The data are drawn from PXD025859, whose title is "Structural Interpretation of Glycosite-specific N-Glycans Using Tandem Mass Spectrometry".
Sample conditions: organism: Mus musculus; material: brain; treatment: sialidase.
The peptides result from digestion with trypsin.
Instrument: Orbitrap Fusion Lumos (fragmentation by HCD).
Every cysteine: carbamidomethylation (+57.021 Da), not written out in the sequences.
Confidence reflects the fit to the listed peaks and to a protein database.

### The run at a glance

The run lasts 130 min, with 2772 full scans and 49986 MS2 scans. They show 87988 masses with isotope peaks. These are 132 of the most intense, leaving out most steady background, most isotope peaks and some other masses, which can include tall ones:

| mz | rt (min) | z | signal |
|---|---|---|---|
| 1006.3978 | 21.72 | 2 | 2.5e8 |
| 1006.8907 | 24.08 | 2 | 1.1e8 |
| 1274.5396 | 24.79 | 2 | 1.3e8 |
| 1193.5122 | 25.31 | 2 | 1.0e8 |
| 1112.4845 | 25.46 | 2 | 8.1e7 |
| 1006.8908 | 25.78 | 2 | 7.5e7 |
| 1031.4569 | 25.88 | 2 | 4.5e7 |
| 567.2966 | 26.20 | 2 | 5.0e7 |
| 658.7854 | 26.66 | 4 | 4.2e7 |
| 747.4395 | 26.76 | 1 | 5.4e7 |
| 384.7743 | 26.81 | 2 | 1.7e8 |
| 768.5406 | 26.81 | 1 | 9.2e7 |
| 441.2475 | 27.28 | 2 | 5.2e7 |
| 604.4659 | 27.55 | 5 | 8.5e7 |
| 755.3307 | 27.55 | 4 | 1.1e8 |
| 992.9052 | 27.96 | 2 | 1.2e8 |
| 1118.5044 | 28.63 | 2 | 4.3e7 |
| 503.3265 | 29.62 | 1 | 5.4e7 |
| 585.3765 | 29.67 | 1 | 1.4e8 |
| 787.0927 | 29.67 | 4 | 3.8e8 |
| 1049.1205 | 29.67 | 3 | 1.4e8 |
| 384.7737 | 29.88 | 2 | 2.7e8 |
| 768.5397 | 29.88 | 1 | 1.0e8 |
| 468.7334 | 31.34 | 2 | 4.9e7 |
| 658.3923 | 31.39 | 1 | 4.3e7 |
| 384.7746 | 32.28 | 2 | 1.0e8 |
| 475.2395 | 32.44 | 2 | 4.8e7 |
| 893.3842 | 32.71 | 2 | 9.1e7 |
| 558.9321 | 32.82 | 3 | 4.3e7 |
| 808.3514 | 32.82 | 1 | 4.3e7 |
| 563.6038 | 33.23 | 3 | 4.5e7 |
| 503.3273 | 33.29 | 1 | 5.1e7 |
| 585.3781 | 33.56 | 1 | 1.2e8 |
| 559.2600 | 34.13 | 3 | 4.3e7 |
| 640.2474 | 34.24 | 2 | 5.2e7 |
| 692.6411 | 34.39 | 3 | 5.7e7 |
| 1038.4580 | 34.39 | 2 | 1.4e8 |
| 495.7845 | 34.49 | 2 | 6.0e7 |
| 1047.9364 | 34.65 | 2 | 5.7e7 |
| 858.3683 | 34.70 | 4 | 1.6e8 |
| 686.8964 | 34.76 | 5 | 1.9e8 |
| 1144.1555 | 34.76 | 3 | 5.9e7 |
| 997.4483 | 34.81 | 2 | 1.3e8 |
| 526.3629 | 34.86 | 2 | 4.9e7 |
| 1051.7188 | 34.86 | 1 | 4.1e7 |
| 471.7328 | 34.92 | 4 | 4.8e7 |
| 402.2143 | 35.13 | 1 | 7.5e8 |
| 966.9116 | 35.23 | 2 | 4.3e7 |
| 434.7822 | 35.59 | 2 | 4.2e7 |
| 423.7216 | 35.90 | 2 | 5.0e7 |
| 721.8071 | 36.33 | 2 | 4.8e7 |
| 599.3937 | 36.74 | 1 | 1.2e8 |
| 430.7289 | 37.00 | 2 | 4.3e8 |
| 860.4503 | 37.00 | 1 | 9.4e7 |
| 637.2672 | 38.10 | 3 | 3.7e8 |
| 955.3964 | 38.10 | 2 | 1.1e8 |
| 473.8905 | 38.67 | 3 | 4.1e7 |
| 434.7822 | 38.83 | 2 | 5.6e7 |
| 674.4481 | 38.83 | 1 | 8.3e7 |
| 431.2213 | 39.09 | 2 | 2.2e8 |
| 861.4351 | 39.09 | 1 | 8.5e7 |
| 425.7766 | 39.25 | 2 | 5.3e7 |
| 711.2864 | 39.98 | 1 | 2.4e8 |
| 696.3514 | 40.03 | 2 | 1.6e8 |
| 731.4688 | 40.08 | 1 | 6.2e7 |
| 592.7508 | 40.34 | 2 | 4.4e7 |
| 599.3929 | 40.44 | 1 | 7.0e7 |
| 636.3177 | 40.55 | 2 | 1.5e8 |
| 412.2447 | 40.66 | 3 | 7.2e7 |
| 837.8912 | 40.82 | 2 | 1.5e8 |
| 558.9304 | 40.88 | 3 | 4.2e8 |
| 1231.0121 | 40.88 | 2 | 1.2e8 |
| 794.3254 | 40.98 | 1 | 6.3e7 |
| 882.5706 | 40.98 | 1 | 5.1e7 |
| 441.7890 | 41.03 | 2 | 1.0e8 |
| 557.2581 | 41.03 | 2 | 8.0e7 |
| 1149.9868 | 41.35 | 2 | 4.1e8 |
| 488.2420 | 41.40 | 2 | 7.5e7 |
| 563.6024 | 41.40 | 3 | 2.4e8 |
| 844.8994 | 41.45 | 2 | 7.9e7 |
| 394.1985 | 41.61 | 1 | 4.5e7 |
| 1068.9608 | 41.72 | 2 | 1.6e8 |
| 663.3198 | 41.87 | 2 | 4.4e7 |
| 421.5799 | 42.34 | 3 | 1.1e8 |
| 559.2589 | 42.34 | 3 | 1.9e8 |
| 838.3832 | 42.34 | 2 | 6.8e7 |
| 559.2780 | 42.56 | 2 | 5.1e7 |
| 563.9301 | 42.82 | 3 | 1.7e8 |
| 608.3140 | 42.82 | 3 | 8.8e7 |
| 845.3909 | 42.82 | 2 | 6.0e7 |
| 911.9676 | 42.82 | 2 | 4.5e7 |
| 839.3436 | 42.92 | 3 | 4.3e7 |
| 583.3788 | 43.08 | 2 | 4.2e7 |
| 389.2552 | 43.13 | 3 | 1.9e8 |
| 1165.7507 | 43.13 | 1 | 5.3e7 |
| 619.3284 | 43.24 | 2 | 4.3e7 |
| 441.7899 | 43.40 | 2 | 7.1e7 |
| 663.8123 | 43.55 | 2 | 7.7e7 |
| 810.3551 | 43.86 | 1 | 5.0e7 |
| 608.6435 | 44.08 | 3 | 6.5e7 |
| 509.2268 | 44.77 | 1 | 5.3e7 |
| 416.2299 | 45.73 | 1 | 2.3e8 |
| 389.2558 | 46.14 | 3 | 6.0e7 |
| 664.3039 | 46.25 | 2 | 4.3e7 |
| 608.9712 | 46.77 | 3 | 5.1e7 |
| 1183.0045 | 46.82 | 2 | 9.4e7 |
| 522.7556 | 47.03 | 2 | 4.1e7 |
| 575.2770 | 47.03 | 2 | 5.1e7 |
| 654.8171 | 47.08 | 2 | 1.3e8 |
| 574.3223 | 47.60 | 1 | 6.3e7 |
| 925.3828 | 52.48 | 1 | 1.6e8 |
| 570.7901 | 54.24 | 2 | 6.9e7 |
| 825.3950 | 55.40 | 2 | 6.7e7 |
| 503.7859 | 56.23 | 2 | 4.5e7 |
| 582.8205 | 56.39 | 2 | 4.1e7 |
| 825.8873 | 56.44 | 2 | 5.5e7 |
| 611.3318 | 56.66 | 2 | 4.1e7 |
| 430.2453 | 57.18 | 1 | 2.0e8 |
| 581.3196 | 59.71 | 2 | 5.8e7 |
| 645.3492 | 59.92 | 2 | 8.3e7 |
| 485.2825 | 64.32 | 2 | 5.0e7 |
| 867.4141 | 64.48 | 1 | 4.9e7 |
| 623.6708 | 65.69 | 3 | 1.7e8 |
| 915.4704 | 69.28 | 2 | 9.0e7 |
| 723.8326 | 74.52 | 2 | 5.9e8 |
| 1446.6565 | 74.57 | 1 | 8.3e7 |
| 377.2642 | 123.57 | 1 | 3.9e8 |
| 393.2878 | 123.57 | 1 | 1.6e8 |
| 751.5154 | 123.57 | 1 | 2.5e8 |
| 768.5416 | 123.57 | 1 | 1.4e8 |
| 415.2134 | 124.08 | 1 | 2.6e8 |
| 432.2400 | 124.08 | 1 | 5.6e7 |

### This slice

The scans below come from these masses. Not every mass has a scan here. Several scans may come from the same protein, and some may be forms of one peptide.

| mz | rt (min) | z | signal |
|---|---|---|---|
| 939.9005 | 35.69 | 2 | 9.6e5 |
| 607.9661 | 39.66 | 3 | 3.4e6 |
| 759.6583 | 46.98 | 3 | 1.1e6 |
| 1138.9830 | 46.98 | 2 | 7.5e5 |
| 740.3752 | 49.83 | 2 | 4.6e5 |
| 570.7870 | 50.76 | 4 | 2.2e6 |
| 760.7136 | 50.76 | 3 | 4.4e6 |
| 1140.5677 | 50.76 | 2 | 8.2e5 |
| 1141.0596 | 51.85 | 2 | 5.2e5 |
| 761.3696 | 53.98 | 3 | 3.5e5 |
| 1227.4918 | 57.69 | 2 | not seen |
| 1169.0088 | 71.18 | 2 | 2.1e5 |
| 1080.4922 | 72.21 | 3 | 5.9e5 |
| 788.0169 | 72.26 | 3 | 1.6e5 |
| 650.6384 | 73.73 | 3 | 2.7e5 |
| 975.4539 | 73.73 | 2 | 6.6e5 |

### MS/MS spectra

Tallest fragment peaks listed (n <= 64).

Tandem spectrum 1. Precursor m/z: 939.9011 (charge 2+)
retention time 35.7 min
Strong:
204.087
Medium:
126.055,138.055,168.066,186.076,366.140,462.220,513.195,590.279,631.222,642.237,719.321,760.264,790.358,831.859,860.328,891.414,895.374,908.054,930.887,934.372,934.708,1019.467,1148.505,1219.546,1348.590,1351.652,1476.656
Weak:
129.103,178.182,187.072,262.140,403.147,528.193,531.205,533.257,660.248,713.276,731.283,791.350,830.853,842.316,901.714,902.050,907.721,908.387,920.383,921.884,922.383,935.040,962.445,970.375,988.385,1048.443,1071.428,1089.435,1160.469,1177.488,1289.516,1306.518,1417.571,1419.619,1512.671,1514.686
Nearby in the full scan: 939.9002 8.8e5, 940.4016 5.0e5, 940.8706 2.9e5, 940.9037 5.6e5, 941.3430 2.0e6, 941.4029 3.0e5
Fragment assignments: 187.072: b2 +EG; 930.887: precursor-18^2
Candidates, best first:
- EGEEEEEEEEERSLR | doubtful, 30%

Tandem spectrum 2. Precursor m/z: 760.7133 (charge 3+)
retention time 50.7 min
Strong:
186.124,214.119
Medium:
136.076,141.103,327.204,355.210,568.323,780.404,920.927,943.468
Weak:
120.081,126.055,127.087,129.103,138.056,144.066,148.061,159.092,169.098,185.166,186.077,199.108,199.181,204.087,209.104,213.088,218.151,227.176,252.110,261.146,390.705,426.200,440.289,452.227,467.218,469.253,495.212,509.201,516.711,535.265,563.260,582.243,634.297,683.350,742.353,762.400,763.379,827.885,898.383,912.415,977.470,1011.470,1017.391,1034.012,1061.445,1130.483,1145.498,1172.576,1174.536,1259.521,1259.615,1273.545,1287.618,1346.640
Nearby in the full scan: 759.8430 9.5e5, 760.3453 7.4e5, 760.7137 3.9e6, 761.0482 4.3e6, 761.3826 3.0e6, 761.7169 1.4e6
Fragment assignments: 218.151: y2 +AK; 355.210: y3 +H; 469.253: y4 +N; 568.323: y5 +V; 683.350: y6 +D; 780.404: y7 +P; 390.705: y7^2; 943.468: y8 +Y; 1172.576: y10 +TQ; 1259.615: y11 +S; 1346.640: y12 +S; 742.353: y13^2 +H; 827.885: y15^2 +GN; 920.927: y16^2 +W; 977.470: y17^2 +I; 1034.012: y18^2 +I; 214.119: b2 +NV; 327.204: b3 +I; 440.289: b4 +I; 129.103: y1-18; 452.227: y4-17; 762.400: y7-18; 763.379: y7-17; 912.415: y16-17^2; 186.124: a2; 199.181: int. II-28; 209.104: int. HA; 213.088: int. PD; 227.176: int. II; 252.110: int. NH; 426.200: int. PDVN; 495.212: int. WGNH; 563.260: int. PDVNH; 634.297: int. PDVNHA; 136.076: imm. Y; 159.092: imm. W
Candidates, best first:
- NVIIWGNHSSTQYPDVNHAK | confident, 99%

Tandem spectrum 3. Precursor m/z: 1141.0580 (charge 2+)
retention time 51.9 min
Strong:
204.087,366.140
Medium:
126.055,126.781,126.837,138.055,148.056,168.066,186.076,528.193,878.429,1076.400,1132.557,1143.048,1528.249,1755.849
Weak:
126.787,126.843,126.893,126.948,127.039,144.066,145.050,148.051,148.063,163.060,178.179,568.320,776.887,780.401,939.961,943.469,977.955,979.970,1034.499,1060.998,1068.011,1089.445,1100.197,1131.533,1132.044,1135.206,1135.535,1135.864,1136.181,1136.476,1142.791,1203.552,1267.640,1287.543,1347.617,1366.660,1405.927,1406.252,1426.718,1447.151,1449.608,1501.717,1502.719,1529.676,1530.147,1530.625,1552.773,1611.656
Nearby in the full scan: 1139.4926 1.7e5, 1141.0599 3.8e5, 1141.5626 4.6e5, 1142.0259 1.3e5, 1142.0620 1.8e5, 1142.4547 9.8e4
Compared with scan 2, this peptide measures about 0.98 Da heavier. Recurring here: scan 2's y5, y7 and y8. Shifted by that mass, divided by the ion's charge: that scan's y12 to 1347.617, y17^2 to 977.955, y18^2 to 1034.499.
Fragment assignments: 568.320: y5; 780.401: y7 +PD; 943.469: y8 +Y; 1347.617: y12; 977.955: y17^2; 1034.499: y18^2 +I; 1501.717: b13; 1068.011: b19^2; 1132.044: precursor-18^2; 1132.557: precursor-17^2; 1502.719: b13+i
Candidates, best first:
- NVIIWGNHSSTQ[Deamidated]YPDVNHAK | leaning, 65%

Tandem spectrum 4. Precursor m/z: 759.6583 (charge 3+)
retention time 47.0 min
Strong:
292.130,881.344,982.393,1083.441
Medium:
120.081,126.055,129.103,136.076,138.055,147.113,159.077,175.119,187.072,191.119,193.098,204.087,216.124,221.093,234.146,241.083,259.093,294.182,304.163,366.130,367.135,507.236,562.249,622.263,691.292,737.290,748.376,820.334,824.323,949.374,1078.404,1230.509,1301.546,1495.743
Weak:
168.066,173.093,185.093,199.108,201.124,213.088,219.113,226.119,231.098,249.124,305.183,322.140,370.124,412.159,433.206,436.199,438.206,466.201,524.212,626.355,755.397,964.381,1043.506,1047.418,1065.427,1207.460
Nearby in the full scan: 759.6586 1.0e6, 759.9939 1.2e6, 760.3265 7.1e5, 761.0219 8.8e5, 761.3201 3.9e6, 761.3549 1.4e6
Fragment assignments: 175.119: y1 +R; 304.163: y2 +E; 433.206: y3 +E; 562.249: y4 +E; 691.292: y5 +E; 820.334: y6 +E; 949.374: y7 +E; 1207.460: y9 +EE; 187.072: b2 +DA; 626.355: b6; 755.397: b7 +E; 159.077: a2
Candidates, best first:
- DAKPTLEEGEEEEEEEEER | fairly confident, 90%

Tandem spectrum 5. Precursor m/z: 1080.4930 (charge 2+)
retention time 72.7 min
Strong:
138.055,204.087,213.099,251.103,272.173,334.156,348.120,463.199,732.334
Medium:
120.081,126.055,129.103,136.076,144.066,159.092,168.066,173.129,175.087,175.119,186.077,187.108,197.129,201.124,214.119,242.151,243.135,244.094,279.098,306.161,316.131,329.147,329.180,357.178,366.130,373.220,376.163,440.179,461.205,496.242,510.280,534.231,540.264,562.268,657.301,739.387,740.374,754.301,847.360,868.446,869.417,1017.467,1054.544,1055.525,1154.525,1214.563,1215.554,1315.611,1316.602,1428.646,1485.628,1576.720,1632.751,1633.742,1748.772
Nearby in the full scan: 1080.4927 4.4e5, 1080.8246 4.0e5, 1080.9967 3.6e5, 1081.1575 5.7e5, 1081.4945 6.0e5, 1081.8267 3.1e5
Fragment assignments: 213.099: y2 +HG; 376.163: y3 +Y; 534.231: y5 +GT; 732.334: y7 +PT; 847.360: y8 +D; 1017.467: y10 +GI; 1154.525: y11 +H; 1485.628: y14 +SDE; 334.156: b2 +FW; 463.199: b3 +E; 562.268: b4 +V; 1428.646: b12; 306.161: a2; 357.178: int. PTGT; 657.301: int. PTGTYH; 120.081: imm. F; 136.076: imm. Y; 159.092: imm. W
Candidates, best first:
- FWEVISDEHGIDPTGTYHG | confident, 99%

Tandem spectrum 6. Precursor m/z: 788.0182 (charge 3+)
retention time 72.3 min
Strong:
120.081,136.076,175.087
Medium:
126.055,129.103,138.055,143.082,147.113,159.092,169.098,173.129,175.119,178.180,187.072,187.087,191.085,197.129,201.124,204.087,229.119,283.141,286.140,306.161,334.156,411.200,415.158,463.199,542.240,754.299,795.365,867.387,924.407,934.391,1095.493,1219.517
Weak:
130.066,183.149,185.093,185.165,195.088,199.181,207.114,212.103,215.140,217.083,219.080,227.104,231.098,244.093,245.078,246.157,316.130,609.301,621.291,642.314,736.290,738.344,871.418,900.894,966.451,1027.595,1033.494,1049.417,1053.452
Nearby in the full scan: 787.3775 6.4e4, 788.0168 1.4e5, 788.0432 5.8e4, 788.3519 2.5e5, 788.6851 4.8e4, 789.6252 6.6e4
Relative to scan 5, this peptide measures about 202.06 Da heavier. Recurring here: scan 5's b2 and b3. Shifted by that mass: scan 5's y2 to 415.158 (y4 here), y5 to 736.290 (y7 here), y7 to 934.391 (y9 here), y8 to 1049.417 (y10 here), y10 to 1219.517 (y12 here).
Fragment assignments: 415.158: y4; 736.290: y7 +GTY; 934.391: y9 +PT; 1049.417: y10 +D; 1219.517: y12 +GI; 900.894: y17^2; 334.156: b2 +FW; 463.199: b3 +E; 306.161: a2; 286.140: int. GID; 120.081: imm. F; 136.076: imm. Y; 159.092: imm. W
Candidates, best first:
- FWEVISDEHGIDPTGTYHGDS | fairly confident, 90%

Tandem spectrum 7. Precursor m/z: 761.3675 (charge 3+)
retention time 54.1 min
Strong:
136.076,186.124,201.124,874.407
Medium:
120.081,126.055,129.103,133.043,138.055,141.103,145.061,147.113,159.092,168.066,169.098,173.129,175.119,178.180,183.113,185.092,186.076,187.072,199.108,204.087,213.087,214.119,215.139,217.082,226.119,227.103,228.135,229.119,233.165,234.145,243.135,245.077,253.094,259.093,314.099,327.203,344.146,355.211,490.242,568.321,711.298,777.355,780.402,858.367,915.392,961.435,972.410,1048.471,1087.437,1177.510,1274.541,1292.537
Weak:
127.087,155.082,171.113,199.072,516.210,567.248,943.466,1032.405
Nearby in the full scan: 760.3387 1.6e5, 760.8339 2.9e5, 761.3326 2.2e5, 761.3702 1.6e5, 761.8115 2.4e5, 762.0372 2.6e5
Compared with scan 2, this peptide measures about 1.96 Da heavier. The peaks in common include scan 2's b2, b3, y3, y5, y7 and y8.
Fragment assignments: 147.113: y1 +K; 355.211: y3 +HA; 568.321: y5 +VN; 780.402: y7 +PD; 943.466: y8 +Y; 214.119: b2 +NV; 327.203: b3 +I; 129.103: y1-18; 201.124: y2-17; 186.124: a2; 136.076: imm. Y; 159.092: imm. W
Candidates, best first:
- NVIIWGN[Deamidated]HSSTQ[Deamidated]YPDVNHAK | tentative, 55%
- NVIIWGN[Deamidated]HSSTQYPDVNHAK as its M+1 isotope | doubtful, 10%
Either deamidation, or the instrument picked a heavier isotope.

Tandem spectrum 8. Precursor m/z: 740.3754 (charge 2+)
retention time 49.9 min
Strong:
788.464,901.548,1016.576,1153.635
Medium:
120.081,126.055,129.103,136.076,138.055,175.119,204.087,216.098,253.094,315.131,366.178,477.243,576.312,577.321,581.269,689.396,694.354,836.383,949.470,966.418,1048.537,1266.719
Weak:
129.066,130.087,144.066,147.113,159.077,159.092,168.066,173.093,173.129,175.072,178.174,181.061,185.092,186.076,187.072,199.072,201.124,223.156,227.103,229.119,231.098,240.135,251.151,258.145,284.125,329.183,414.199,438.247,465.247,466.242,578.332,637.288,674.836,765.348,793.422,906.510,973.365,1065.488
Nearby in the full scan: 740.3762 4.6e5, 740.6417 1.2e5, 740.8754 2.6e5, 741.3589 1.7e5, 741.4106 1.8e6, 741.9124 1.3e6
Fragment assignments: 147.113: y1 +K; 765.348: y6; 836.383: y7 +A; 949.470: y8 +L; 1048.537: y9 +V; 175.072: b2 +SS; 129.103: y1-18; 130.087: y1-17; 258.145: y2-18; 315.131: b4-18; 414.199: b5-18
Candidates, best first:
- SSGTVVLAQ[Deamidated]CTVEK | tentative, 55%

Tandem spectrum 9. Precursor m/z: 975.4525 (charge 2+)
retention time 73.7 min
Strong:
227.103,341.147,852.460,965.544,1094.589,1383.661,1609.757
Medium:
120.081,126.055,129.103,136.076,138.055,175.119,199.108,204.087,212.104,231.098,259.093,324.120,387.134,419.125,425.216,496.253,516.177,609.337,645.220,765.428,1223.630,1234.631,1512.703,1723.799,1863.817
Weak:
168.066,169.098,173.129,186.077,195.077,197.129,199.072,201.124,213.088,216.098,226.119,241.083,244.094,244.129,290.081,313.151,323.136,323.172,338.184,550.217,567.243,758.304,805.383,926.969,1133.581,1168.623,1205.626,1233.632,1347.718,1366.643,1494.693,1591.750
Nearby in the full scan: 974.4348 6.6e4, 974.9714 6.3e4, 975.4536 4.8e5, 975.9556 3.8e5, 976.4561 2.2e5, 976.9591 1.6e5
Fragment assignments: 175.119: y1 +R; 338.184: y2 +Y; 425.216: y3 +S; 496.253: y4 +A; 609.337: y5 +I; 765.428: y7 +GV; 852.460: y8 +S; 965.544: y9 +I; 1094.589: y10 +E; 1223.630: y11 +E; 1383.661: y12 +C; 1512.703: y13 +E; 1609.757: y14 +P; 805.383: y14^2; 1723.799: y15 +N; 227.103: b2 +PE; 341.147: b3 +N; 567.243: b5 +PE; 1205.626: y11-18; 1366.643: y12-17; 1494.693: y13-18; 1591.750: y14-18; 323.136: b3-18; 324.120: b3-17; 550.217: b5-17; 199.108: a2; 313.151: a3; 173.129: int. IS-28; 201.124: int. IS; 212.104: int. NP; 216.098: int. EN-28; 226.119: int. SGV-18; 231.098: int. EE-28; 241.083: int. EE-18; 244.094: int. EN; 244.129: int. SGV; 259.093: int. EE; 290.081: int. EC; 387.134: int. PEC; 419.125: int. ECE; 516.177: int. PECE; 645.220: int. PECEE; 758.304: int. PECEEI; 136.076: imm. Y
Candidates, best first:
- PENPECEEISGVIASYR | confident, 99%

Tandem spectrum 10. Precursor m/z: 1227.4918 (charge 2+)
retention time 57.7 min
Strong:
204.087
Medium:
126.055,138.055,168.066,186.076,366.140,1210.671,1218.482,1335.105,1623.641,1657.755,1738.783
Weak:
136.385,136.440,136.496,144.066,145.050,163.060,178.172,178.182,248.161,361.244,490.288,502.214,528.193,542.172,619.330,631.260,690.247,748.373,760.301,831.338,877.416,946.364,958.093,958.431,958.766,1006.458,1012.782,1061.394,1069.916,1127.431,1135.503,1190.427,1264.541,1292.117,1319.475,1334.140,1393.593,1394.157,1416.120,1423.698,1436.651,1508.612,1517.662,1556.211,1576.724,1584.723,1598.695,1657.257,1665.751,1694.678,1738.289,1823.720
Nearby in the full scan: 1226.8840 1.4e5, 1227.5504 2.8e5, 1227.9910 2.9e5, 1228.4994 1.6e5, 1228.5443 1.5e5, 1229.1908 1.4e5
Fragment assignments: 248.161: y2 +TK; 361.244: y3 +I; 490.288: y4 +E; 619.330: y5 +E; 748.373: y6 +E; 877.416: y7 +E; 1006.458: y8 +E; 1135.503: y9 +E; 1264.541: y10 +E; 1393.593: y11 +E; 1508.612: y12 +D; 1623.641: y13 +D; 1694.678: y14 +A; 1823.720: y15 +E; 1069.916: y18^2 +GQ[Deamidated]E; 1127.431: y19^2 +D; 502.214: b5; 631.260: b6 +E; 760.301: b7 +E; 831.338: b8 +A; 946.364: b9 +D; 1061.394: b10 +D; 1190.427: b11 +E; 1319.475: b12 +E; 1218.482: precursor-18^2
Candidates, best first:
- ISDGQ[Deamidated]EEADDEEEEEEEEITK | fairly confident, 95%

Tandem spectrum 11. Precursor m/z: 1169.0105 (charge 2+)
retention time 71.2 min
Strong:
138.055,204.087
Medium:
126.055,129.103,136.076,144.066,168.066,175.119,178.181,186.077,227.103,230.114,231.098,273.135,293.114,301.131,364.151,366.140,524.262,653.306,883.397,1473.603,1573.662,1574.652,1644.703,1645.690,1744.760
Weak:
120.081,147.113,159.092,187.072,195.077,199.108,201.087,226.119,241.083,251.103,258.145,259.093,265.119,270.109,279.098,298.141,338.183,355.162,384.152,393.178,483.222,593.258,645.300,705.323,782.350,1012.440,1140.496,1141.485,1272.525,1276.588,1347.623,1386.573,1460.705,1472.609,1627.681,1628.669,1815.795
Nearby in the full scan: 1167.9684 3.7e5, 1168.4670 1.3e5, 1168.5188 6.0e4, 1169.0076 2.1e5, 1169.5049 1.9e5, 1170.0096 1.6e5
Fragment assignments: 175.119: y1 +R; 338.183: y2 +Y; 524.262: y3 +W; 653.306: y4 +E; 782.350: y5 +E; 883.397: y6 +T; 1012.440: y7 +E; 1141.485: y8 +Q[Deamidated]; 1272.525: y9 +M; 1386.573: y10 +N; 1473.603: y11 +S; 1574.652: y12 +T; 1645.690: y13 +A; 1744.760: y14 +V; 1815.795: y15 +A; 230.114: b2 +TQ; 393.178: b3 +Y; 593.258: b5 +EA; 1627.681: y13-18; 1628.669: y13-17; 364.151: int. YEA; 136.076: imm. Y; 159.092: imm. W
Candidates, best first:
- TQYEAVATSNMQ[Deamidated]ETEEWYR | fairly confident, 95%

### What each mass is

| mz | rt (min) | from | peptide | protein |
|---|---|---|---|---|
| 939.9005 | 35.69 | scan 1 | EGEEEEEEEEERSLR (only a guess) | Sowahc, if the peptide is right |
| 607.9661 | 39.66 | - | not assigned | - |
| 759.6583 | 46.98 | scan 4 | DAKPTLEEGEEEEEEEEER | Sowahc |
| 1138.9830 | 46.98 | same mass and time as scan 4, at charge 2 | DAKPTLEEGEEEEEEEEER | Sowahc |
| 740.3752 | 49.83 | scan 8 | SSGTVVLAQ[Deamidated]CTVEK (uncertain) | Cpne6, if the peptide is right |
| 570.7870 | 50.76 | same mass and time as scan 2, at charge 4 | NVIIWGNHSSTQYPDVNHAK | Mdh1 |
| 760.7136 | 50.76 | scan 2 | NVIIWGNHSSTQYPDVNHAK | Mdh1 |
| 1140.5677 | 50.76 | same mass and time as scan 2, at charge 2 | NVIIWGNHSSTQYPDVNHAK | Mdh1 |
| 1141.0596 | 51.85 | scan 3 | NVIIWGNHSSTQ[Deamidated]YPDVNHAK (uncertain) | Mdh1, if the peptide is right |
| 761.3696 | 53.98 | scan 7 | NVIIWGN[Deamidated]HSSTQ[Deamidated]YPDVNHAK (uncertain) | Mdh1, if the peptide is right |
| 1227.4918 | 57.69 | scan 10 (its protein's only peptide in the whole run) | ISDGQ[Deamidated]EEADDEEEEEEEEITK | Cnpy4 (rests on one peptide) |
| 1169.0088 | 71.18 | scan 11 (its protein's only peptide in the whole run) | TQYEAVATSNMQ[Deamidated]ETEEWYR | Gfap (rests on one peptide) |
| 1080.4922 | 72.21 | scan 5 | FWEVISDEHGIDPTGTYHG | Tubb4b (or a close relative) |
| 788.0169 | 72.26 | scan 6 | FWEVISDEHGIDPTGTYHGDS | Tubb4b (or a close relative) |
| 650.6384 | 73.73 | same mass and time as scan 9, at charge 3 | PENPECEEISGVIASYR | Cpne6 |
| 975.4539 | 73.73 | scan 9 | PENPECEEISGVIASYR | Cpne6 |

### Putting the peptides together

- Scans 5 and 6: 2 peptides of Tubulin beta-4B chain (Tubb4b, P68372). These scans cover residues 20-40 of its 445 residues. Each could also come from a close relative.